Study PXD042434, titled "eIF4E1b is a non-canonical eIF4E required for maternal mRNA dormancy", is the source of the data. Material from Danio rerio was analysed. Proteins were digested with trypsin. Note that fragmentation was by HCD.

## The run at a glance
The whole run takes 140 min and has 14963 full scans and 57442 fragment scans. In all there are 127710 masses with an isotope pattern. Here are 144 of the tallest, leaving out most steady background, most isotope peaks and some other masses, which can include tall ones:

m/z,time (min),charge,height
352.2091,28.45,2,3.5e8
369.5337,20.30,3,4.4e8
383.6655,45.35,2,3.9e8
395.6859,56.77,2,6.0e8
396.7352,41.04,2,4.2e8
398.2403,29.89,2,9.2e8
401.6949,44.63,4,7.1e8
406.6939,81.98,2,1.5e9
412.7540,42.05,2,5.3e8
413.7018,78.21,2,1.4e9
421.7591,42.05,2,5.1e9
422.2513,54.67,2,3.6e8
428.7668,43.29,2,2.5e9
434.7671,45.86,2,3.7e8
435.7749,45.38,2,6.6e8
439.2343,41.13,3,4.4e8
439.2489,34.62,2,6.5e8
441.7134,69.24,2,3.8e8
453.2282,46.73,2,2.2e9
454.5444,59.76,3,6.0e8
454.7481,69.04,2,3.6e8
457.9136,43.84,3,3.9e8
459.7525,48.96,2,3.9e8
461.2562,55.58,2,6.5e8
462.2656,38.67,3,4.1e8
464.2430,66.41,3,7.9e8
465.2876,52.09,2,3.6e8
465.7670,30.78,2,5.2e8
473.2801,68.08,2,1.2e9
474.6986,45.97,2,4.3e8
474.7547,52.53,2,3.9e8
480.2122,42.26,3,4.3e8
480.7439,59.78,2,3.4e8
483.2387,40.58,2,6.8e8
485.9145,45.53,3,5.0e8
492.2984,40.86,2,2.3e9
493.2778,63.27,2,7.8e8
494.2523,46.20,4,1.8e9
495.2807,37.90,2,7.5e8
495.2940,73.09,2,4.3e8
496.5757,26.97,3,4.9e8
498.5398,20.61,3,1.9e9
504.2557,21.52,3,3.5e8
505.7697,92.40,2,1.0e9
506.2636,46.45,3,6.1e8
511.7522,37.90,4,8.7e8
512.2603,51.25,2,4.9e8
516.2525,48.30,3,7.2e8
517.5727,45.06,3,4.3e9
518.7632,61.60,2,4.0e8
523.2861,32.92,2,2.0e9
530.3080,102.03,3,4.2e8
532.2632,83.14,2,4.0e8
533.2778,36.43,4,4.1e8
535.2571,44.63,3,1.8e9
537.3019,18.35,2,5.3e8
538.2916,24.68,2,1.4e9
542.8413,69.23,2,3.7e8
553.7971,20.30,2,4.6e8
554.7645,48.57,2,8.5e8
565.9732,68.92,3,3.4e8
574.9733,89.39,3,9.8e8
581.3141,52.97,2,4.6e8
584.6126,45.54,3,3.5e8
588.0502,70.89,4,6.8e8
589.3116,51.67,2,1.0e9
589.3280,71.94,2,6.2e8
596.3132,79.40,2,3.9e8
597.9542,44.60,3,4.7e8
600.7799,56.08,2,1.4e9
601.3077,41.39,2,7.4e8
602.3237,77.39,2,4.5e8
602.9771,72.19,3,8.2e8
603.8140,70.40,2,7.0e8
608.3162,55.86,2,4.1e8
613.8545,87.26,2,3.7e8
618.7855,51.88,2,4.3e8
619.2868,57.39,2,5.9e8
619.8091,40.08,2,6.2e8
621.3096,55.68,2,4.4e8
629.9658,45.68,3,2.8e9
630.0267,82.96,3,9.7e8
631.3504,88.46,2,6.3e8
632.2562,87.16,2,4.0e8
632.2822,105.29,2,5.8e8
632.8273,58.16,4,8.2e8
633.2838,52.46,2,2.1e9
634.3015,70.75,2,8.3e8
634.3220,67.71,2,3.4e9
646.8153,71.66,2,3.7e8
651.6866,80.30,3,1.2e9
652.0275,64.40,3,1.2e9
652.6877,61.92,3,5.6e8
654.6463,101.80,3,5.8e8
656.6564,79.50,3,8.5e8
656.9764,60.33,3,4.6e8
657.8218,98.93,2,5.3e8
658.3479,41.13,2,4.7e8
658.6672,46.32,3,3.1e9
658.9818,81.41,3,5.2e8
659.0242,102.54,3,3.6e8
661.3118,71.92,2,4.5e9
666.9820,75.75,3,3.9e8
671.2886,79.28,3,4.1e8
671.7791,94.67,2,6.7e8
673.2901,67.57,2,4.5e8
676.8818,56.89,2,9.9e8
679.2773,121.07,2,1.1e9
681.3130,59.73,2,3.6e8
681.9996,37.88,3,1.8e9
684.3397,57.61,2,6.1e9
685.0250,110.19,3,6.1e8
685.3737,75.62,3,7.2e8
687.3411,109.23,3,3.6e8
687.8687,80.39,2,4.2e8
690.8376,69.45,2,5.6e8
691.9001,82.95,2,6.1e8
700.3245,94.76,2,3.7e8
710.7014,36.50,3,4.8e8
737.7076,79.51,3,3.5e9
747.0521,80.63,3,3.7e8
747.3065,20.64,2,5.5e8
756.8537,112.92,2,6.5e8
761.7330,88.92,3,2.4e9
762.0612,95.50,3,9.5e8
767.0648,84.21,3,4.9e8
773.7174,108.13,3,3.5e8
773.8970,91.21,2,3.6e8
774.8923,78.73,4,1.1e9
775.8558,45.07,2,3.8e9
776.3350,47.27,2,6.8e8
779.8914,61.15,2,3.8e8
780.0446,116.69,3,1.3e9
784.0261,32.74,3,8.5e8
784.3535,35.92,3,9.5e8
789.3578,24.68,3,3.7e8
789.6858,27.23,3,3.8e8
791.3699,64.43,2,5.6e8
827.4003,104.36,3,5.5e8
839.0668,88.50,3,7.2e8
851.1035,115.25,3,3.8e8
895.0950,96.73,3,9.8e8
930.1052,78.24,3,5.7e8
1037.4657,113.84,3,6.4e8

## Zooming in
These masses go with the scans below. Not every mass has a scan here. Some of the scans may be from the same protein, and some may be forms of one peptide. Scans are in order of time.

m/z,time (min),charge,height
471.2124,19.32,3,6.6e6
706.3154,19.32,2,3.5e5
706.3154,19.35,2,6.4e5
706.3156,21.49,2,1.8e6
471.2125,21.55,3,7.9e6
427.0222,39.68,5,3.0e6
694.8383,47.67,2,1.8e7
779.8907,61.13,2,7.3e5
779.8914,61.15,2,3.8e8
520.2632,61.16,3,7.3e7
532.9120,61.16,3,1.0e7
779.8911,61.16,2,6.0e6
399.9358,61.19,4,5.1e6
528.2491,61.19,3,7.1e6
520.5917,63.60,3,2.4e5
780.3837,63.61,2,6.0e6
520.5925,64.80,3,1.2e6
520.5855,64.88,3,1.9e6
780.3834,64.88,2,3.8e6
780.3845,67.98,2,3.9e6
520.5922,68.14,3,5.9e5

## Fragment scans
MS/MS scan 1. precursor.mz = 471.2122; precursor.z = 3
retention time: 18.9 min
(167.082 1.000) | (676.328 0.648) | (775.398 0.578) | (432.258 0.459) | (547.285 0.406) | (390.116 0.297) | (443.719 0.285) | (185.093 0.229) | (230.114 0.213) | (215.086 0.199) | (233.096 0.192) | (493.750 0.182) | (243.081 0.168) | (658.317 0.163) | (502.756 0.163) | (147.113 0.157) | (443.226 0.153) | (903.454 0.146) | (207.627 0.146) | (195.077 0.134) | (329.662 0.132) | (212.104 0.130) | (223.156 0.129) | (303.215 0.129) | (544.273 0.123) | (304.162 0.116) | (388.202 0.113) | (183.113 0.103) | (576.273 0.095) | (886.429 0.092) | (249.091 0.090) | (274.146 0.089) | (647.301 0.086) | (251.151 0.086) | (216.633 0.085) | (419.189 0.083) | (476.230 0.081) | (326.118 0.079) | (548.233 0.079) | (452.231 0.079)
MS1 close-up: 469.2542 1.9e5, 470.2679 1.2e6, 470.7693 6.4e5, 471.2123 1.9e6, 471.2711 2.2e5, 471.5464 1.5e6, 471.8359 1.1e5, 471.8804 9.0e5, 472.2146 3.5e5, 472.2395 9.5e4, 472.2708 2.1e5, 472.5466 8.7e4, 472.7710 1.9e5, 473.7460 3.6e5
Peak assignments: 147.113 y1+ +K, 303.215 y2+ +R, 432.258 y3+ +E, 216.633 y3++, 547.285 y4+ +D, 274.146 y4++, 676.328 y5+ +E, 775.398 y6+ +V, 388.202 y6++, 903.454 y7+ +Q, 452.231 y7++, 502.756 y8++ +T, 576.273 y9++ +M[Oxidation], 207.627 y3-H2O++, 658.317 y5-H2O+, 329.662 y5-H2O++, 886.429 y7-NH3+, 443.226 y7-H2O++, 443.719 y7-NH3++, 493.750 y8-H2O++, 544.273 y9-CH4SO++, 243.081 b2-H2O+, 390.116 b3-H2O+, 233.096 a2+, 212.104 TQ-H2O internal, 230.114 TQ internal, 249.091 M[Oxidation]T internal
Candidate peptides:
1. EMM[Oxidation]TQVEDERK | 99%

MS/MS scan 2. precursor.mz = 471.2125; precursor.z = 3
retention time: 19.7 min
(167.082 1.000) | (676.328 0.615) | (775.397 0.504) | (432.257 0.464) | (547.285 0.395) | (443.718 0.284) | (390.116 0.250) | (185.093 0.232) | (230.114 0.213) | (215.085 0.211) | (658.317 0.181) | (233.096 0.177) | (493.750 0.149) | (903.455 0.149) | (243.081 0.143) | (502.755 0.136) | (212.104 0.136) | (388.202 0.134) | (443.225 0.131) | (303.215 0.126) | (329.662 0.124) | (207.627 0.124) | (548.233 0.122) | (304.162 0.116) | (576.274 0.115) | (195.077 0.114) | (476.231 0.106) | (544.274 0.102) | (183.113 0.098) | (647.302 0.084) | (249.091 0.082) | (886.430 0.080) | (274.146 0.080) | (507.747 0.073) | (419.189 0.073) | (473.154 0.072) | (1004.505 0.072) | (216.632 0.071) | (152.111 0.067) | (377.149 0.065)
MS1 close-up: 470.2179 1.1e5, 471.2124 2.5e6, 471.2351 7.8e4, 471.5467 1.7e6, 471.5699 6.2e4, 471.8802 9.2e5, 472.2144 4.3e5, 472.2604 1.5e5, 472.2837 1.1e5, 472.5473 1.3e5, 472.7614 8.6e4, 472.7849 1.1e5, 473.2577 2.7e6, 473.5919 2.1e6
Same precursor as scan 1. Recurring here: that scan's y4+, y4++, y5+, y6+, y6++, y7+, y8++ and y9++.
Peak assignments: 303.215 y2+ +RK, 152.111 y2++, 432.257 y3+ +E, 216.632 y3++, 547.285 y4+ +D, 274.146 y4++, 676.328 y5+ +E, 775.397 y6+ +V, 388.202 y6++, 903.455 y7+ +Q, 1004.505 y8+ +T, 502.755 y8++, 576.274 y9++ +M[Oxidation], 207.627 y3-H2O++, 658.317 y5-H2O+, 329.662 y5-H2O++, 886.430 y7-NH3+, 443.225 y7-H2O++, 443.718 y7-NH3++, 493.750 y8-H2O++, 544.274 y9-CH4SO++, 243.081 b2-H2O+, 390.116 b3-H2O+, 233.096 a2+, 212.104 TQ-H2O internal, 230.114 TQ internal, 249.091 M[Oxidation]T internal, 377.149 M[Oxidation]TQ internal
Candidate peptides:
1. EMM[Oxidation]TQVEDERK | 99%

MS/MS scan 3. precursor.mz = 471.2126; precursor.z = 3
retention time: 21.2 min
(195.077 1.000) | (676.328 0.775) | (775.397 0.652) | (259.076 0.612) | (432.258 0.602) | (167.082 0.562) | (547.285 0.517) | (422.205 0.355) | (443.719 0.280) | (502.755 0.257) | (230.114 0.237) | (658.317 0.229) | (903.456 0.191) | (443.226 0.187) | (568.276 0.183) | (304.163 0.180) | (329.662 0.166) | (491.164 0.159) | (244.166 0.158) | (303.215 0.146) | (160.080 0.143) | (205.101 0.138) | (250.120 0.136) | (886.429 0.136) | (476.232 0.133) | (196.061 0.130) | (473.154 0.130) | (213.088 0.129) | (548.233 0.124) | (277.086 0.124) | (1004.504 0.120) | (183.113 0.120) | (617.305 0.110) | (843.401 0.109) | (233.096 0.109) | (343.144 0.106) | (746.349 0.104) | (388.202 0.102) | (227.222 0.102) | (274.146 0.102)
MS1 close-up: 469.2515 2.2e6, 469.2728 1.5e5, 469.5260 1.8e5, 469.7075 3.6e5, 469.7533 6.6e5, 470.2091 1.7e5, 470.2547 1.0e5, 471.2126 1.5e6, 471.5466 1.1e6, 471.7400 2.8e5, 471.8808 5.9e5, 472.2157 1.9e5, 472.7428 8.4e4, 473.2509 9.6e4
Same precursor as scan 2, but 2 min later. A modification may sit on another residue here, which would move the fragments between the two sites. Recurring here: scan 2's y4+, y4++, y5+, y6+, y6++, y7+, y8+ and y8++.
Peak assignments: 303.215 y2+ +RK, 432.258 y3+ +E, 547.285 y4+ +D, 274.146 y4++, 676.328 y5+ +E, 775.397 y6+ +V, 388.202 y6++, 903.456 y7+ +Q, 1004.504 y8+ +T, 502.755 y8++, 568.276 y9++ +M, 277.086 b2+ +EM[Oxidation], 658.317 y5-H2O+, 329.662 y5-H2O++, 886.429 y7-NH3+, 443.226 y7-H2O++, 443.719 y7-NH3++, 213.088 b2-CH4SO+, 259.076 b2-H2O+, 491.164 b4-H2O+, 205.101 MT-CO internal, 230.114 TQ internal, 233.096 MT internal
Candidate peptides:
1. EM[Oxidation]MTQVEDERK | 99%

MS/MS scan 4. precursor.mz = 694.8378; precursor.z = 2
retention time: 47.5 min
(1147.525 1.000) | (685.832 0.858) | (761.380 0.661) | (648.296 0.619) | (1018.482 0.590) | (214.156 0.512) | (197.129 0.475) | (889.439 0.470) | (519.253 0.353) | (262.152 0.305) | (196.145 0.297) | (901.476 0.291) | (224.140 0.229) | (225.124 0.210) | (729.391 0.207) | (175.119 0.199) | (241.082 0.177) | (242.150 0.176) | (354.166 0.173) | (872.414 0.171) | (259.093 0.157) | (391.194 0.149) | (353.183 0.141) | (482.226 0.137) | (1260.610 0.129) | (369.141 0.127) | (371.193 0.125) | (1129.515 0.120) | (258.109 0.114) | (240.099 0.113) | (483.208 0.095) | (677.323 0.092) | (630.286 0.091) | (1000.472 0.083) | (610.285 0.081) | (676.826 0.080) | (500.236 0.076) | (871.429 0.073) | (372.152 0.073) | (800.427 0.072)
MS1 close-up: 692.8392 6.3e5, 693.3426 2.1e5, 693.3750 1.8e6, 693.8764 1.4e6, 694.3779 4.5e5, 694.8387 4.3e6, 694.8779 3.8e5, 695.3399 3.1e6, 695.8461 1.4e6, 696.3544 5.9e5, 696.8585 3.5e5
Peak assignments: 175.119 y1+ +R, 262.152 y2+ +S, 391.194 y3+ +E, 519.253 y4+ +Q, 648.296 y5+ +E, 761.380 y6+ +L, 889.439 y7+ +Q, 1018.482 y8+ +E, 1147.525 y9+ +E, 1260.610 y10+ +L, 242.150 b2+ +QL, 371.193 b3+ +E, 500.236 b4+ +E, 630.286 y5-H2O+, 871.429 y7-H2O+, 872.414 y7-NH3+, 1000.472 y8-H2O+, 1129.515 y9-H2O+, 224.140 b2-H2O+, 225.124 b2-NH3+, 353.183 b3-H2O+, 354.166 b3-NH3+, 482.226 b4-H2O+, 483.208 b4-NH3+, 610.285 b5-H2O+, 214.156 a2+, 685.832 precursor-H2O++, 240.099 EQ-H2O internal, 241.082 EE-H2O internal, 258.109 EQ internal, 259.093 EE internal
Candidate peptides:
1. QLEEQLEQESR | 99%

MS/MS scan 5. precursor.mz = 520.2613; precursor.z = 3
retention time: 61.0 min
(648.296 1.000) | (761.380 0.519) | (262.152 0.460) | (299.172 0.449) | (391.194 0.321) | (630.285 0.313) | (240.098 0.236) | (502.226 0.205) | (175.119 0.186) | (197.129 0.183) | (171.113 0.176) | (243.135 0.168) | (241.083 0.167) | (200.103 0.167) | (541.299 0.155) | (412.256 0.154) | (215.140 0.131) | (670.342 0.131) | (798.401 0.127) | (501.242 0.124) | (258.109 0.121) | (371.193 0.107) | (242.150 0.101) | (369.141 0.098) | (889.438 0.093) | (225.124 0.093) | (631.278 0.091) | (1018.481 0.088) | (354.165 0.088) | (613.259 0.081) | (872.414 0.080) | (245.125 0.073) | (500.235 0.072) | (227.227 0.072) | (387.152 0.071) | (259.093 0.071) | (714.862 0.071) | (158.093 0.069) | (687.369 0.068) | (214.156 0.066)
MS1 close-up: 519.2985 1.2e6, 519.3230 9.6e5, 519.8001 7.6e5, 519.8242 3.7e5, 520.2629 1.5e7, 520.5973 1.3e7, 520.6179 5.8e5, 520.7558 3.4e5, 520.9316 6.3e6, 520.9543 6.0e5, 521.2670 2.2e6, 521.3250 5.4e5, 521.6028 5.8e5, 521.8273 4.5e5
Against scan 4, the neutral mass is about 170.10 Da heavier. The peaks in common include scan 4's y1+, y2+, y3+, y5+, y6+, y7+ and y8+. Shifted by that mass: scan 4's b2+ to 412.256 (b4+ here), b3+ to 541.299 (b5+ here), b4+ to 670.342 (b6+ here).
Peak assignments: 175.119 y1+ +R, 262.152 y2+ +S, 391.194 y3+ +E, 648.296 y5+ +EQ, 761.380 y6+ +L, 889.438 y7+ +Q, 1018.481 y8+ +E, 171.113 b2+ +VA, 299.172 b3+ +Q, 412.256 b4+ +L, 541.299 b5+ +E, 670.342 b6+ +E, 798.401 b7+ +Q, 158.093 y1-NH3+, 245.125 y2-NH3+, 501.242 y4-H2O+, 502.226 y4-NH3+, 630.285 y5-H2O+, 872.414 y7-NH3+, 200.103 AQ internal, 214.156 QL-CO internal, 215.140 LE-CO internal, 225.124 LE-H2O internal, 240.098 EQ-H2O internal, 241.083 EE-H2O internal, 242.150 QL internal, 243.135 LE internal, 258.109 EQ internal, 259.093 EE internal, 369.141 EEQ-H2O internal, 371.193 QLE internal, 387.152 EEQ internal, 500.235 QLEE internal
Candidate peptides:
1. VAQLEEQLEQESR | 99%

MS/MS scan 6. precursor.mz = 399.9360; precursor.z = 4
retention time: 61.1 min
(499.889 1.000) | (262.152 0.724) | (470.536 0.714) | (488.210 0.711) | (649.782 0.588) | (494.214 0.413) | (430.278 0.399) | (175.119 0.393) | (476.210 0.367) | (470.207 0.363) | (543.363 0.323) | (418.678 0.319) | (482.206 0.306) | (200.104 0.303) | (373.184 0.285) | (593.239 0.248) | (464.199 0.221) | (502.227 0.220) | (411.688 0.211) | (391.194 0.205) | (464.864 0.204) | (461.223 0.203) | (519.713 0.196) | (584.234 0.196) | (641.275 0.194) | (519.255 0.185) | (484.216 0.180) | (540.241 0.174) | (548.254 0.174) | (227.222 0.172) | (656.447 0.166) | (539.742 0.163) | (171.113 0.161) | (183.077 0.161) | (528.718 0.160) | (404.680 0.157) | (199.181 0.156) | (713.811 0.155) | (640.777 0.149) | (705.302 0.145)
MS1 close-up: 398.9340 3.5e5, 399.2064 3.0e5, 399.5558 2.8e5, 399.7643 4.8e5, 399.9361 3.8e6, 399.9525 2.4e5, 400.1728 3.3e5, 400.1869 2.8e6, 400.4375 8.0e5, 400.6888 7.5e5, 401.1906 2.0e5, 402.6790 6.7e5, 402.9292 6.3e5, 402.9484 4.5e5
Relative to scan 5, the neutral mass is about 37.95 Da heavier. The peaks in common include scan 5's b2+, y1+, y2+ and y3+.
Peak assignments: 175.119 y1+ +R, 262.152 y2+ +S, 391.194 y3+ +E, 519.255 y4+ +Q, 528.718 y8++, 593.239 y9++ +E, 649.782 y10++ +L, 713.811 y11++ +Q, 171.113 b2+ +VA, 373.184 y3-H2O+, 502.227 y4-NH3+, 519.713 y8-H2O++, 584.234 y9-H2O++, 640.777 y10-H2O++, 641.275 y10-NH3++, 705.302 y11-NH3++
Candidate peptides:
1. VAQLEEQLEQESR plus a calcium ion in place of two protons (+37.947 Da), site not determined | 90%

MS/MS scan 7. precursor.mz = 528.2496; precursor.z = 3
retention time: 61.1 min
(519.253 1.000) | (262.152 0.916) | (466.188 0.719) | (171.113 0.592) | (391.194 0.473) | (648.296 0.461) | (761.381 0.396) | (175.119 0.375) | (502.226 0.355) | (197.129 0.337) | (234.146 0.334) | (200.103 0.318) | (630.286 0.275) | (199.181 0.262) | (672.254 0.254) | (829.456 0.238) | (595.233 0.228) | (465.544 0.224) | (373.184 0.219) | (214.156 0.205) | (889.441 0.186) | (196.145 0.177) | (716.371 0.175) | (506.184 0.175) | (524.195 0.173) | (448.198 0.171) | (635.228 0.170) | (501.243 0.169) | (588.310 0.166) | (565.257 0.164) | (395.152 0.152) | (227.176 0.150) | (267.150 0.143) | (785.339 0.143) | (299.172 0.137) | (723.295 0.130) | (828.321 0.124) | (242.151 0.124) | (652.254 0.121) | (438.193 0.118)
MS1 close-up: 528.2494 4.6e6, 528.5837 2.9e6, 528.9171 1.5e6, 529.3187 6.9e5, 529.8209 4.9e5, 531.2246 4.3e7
Peak assignments: nothing assigned
Candidate peptides: none found

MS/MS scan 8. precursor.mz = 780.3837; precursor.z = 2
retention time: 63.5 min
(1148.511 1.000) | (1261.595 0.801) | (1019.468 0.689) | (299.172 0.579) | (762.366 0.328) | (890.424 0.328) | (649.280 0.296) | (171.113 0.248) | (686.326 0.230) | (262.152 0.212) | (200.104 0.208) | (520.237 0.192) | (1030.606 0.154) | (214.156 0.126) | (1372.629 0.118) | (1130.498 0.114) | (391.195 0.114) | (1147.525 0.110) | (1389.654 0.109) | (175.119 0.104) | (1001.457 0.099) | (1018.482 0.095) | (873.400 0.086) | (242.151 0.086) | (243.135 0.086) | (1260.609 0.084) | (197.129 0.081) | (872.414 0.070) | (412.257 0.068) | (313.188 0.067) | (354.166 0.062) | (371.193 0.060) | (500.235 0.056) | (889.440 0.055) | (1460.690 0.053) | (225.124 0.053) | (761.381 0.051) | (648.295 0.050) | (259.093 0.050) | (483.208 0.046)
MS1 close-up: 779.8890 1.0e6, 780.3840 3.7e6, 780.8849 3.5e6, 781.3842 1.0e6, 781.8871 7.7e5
Relative to scan 5, this peptide measures about 0.99 Da heavier. Shared peaks include that scan's b2+, b3+, b4+, y1+, y2+ and y3+. Shifted by that mass: scan 5's y5+ to 649.280, y6+ to 762.366, y7+ to 890.424, y8+ to 1019.468.
Peak assignments: 175.119 y1+ +R, 262.152 y2+ +S, 391.195 y3+ +E, 520.237 y4+ +Q[Deamidated], 649.280 y5+ +E, 762.366 y6+ +L, 890.424 y7+ +Q, 1019.468 y8+ +E, 1148.511 y9+ +E, 1261.595 y10+ +L, 1389.654 y11+ +Q, 1460.690 y12+ +A, 171.113 b2+ +VA, 299.172 b3+ +Q, 412.257 b4+ +L, 872.414 y7-H2O+, 873.400 y7-NH3+, 1001.457 y8-H2O+, 1130.498 y9-H2O+, 1372.629 y11-NH3+, 686.326 y11-H2O++, 200.104 AQ internal, 214.156 QL-CO internal, 225.124 LE-H2O internal, 242.151 QL internal, 243.135 LE internal, 259.093 EE internal, 313.188 AQL internal, 371.193 QLE internal, 500.235 QLEE internal
Candidate peptides:
1. VAQLEEQLEQ[Deamidated]ESR | 99%

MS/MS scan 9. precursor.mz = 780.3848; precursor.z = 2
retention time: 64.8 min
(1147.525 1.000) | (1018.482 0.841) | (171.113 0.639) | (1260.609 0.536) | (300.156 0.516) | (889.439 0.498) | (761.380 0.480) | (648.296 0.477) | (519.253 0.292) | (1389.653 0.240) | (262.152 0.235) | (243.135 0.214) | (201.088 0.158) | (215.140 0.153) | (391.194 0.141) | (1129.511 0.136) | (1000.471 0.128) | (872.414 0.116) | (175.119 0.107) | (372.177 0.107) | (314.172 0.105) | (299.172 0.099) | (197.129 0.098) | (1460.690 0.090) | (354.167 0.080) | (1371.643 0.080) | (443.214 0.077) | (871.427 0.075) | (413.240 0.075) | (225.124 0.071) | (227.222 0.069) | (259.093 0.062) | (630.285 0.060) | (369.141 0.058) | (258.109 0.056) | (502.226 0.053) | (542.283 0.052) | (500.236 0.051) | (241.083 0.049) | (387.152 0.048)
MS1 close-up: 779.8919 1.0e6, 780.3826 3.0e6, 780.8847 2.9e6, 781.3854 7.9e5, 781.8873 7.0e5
The same precursor as scan 8. A modification may sit on another residue here, which would move the fragments between the two sites. Shared peaks include that scan's b2+, y1+, y2+, y3+, y11+ and y12+.
Peak assignments: 175.119 y1+ +R, 262.152 y2+ +S, 391.194 y3+ +E, 519.253 y4+ +Q, 648.296 y5+ +E, 761.380 y6+ +L, 889.439 y7+ +Q, 1018.482 y8+ +E, 1147.525 y9+ +E, 1260.609 y10+ +L, 1389.653 y11+ +Q[Deamidated], 1460.690 y12+ +A, 171.113 b2+ +VA, 300.156 b3+ +Q[Deamidated], 413.240 b4+ +L, 542.283 b5+ +E, 502.226 y4-NH3+, 630.285 y5-H2O+, 871.427 y7-H2O+, 872.414 y7-NH3+, 1000.471 y8-H2O+, 1129.511 y9-H2O+, 1371.643 y11-H2O+, 201.088 AQ[Deamidated] internal, 215.140 Q[Deamidated]L-CO internal, 241.083 EE-H2O internal, 243.135 Q[Deamidated]L internal, 258.109 EQ internal, 259.093 EE internal, 314.172 AQ[Deamidated]L internal, 354.167 Q[Deamidated]LE-H2O internal, 369.141 EEQ-H2O internal, 372.177 Q[Deamidated]LE internal, 387.152 EEQ internal, 443.214 AQ[Deamidated]LE internal, 500.236 LEEQ internal
Candidate peptides:
1. VAQ[Deamidated]LEEQLEQESR | 99%

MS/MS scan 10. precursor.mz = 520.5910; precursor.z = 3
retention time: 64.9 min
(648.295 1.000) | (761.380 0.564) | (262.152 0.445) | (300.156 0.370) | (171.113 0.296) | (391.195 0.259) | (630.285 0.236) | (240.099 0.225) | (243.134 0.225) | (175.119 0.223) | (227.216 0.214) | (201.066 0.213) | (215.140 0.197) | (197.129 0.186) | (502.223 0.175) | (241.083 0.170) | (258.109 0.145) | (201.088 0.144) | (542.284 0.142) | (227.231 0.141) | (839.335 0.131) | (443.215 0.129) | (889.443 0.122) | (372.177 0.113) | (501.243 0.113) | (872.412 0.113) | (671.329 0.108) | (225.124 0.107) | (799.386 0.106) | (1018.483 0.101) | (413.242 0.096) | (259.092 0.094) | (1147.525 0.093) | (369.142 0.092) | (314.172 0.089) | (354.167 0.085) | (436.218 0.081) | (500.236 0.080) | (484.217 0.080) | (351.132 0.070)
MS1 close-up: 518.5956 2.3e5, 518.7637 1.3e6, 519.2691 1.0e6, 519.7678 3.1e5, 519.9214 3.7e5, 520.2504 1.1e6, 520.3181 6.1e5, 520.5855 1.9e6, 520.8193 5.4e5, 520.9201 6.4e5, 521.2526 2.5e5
Same neutral mass as scan 8, in a different charge state. A modification may sit on another residue here, which would move the fragments between the two sites. Recurring here: that scan's b2+, y1+, y2+ and y3+.
Peak assignments: 175.119 y1+ +R, 262.152 y2+ +S, 391.195 y3+ +E, 648.295 y5+ +EQ, 761.380 y6+ +L, 889.443 y7+ +Q, 1018.483 y8+ +E, 1147.525 y9+ +E, 171.113 b2+ +VA, 300.156 b3+ +Q[Deamidated], 413.242 b4+ +L, 542.284 b5+ +E, 671.329 b6+ +E, 799.386 b7+ +Q, 501.243 y4-H2O+, 502.223 y4-NH3+, 630.285 y5-H2O+, 872.412 y7-NH3+, 436.218 y7-H2O++, 201.088 AQ[Deamidated] internal, 215.140 Q[Deamidated]L-CO internal, 240.099 EQ-H2O internal, 241.083 EE-H2O internal, 243.134 Q[Deamidated]L internal, 258.109 EQ internal, 259.092 EE internal, 314.172 AQ[Deamidated]L internal, 354.167 Q[Deamidated]LE-H2O internal, 372.177 Q[Deamidated]LE internal, 443.215 AQ[Deamidated]LE internal, 500.236 LEEQ internal
Candidate peptides:
1. VAQ[Deamidated]LEEQLEQESR | 98%

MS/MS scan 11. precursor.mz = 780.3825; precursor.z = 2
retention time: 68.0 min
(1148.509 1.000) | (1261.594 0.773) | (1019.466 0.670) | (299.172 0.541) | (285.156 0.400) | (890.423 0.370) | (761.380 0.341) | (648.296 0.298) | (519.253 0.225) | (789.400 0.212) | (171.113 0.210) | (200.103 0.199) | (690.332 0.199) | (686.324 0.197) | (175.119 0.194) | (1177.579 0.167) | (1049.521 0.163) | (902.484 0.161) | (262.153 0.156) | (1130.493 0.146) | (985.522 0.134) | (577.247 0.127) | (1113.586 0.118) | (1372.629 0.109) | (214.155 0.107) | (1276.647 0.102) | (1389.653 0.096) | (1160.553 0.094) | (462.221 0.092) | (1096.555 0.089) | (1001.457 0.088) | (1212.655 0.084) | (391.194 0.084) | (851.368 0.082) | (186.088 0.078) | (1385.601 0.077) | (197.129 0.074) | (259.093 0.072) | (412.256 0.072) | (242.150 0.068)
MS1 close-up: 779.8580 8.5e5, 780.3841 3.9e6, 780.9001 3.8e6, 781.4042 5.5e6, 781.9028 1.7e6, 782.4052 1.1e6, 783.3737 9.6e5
The same neutral mass as scan 10, in a different charge state, but 3 min later. A modification may sit on another residue here, which would move the fragments between the two sites. Shared peaks include that scan's b2+, y1+, y2+, y3+, y5+ and y6+.
Peak assignments: 175.119 y1+ +R, 262.153 y2+ +S, 391.194 y3+ +E, 519.253 y4+ +Q, 648.296 y5+ +E, 761.380 y6+ +L, 890.423 y7+ +Q[Deamidated], 1019.466 y8+ +E, 1148.509 y9+ +E, 1261.594 y10+ +L, 1389.653 y11+ +Q, 171.113 b2+ +VA, 299.172 b3+ +Q, 412.256 b4+ +L, 1001.457 y8-H2O+, 1130.493 y9-H2O+, 1372.629 y11-NH3+, 686.324 y11-H2O++, 200.103 AQ internal, 214.155 QL-CO internal, 242.150 QL internal, 259.093 EE internal
Candidate peptides:
1. VAQLEEQ[Deamidated]LEQESR | 99%

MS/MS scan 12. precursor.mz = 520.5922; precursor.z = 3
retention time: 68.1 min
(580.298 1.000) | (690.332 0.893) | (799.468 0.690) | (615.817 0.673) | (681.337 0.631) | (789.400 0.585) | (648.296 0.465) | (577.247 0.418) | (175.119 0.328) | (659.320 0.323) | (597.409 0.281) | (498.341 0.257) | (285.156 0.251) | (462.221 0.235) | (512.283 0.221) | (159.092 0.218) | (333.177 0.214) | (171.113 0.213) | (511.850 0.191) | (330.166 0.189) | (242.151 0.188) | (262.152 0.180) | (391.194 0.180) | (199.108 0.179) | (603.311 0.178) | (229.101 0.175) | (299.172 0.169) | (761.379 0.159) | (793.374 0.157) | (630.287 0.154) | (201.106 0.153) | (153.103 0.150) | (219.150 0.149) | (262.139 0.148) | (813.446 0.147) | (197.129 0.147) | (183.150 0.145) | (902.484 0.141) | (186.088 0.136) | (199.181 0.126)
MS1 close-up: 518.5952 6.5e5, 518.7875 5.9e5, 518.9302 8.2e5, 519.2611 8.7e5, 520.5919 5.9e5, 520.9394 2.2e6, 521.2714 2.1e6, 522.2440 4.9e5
Same neutral mass as scan 9, at another charge, but 3 min later. A modification may sit on another residue here, which would move the fragments between the two sites. Shared peaks include scan 9's b2+, y1+, y2+, y3+, y5+ and y6+.
Peak assignments: 175.119 y1+ +R, 262.152 y2+ +S, 391.194 y3+ +E, 648.296 y5+ +EQ, 761.379 y6+ +L, 171.113 b2+ +VA, 299.172 b3+ +Q, 630.287 y5-H2O+, 153.103 b2-H2O+
Candidate peptides:
1. VAQLEEQ[Deamidated]LEQESR | 80%
2. VAQ[Deamidated]LEEQLEQESR | 10%
3. VAQLEEQLEQESR selected as M+1 | 5%

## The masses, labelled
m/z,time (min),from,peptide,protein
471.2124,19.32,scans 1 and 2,EMM[Oxidation]TQVEDERK,myh11a
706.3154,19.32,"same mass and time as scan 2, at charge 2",EMM[Oxidation]TQVEDERK,myh11a
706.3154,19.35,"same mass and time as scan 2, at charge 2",EMM[Oxidation]TQVEDERK,myh11a
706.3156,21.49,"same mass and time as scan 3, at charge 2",EM[Oxidation]MTQVEDERK,myh11a
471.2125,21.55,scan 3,EM[Oxidation]MTQVEDERK,myh11a
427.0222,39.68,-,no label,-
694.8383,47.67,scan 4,QLEEQLEQESR,myh11a
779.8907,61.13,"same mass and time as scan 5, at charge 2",VAQLEEQLEQESR,myh11a
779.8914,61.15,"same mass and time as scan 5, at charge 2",VAQLEEQLEQESR,myh11a
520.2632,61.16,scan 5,VAQLEEQLEQESR,myh11a
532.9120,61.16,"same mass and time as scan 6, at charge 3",VAQLEEQLEQESR + a calcium ion in place of two protons (+37.947 Da) (site open),myh11a
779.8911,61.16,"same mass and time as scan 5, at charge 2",VAQLEEQLEQESR,myh11a
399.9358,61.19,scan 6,"VAQLEEQLEQESR and a calcium ion in place of two protons (+37.947 Da), position not fixed by the fragments",myh11a
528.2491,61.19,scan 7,no label,-
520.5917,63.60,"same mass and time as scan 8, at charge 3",VAQLEEQLEQ[Deamidated]ESR,myh11a
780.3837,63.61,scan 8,VAQLEEQLEQ[Deamidated]ESR,myh11a
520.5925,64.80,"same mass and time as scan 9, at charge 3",VAQ[Deamidated]LEEQLEQESR,myh11a
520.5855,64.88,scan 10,VAQ[Deamidated]LEEQLEQESR,myh11a
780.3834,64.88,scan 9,VAQ[Deamidated]LEEQLEQESR,myh11a
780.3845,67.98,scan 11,VAQLEEQ[Deamidated]LEQESR,myh11a
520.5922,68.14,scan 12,VAQLEEQ[Deamidated]LEQESR (modification uncertain),myh11a

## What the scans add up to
- Scans 1, 2, 3, 4, 5, 6, 8, 9, 10, 11 and 12: 3 peptides of Myosin-11a isoform X1 (myh11a, A0A8M9QFE6). These scans cover residues 1830-1842 and 1860-1870 of its 1983 residues.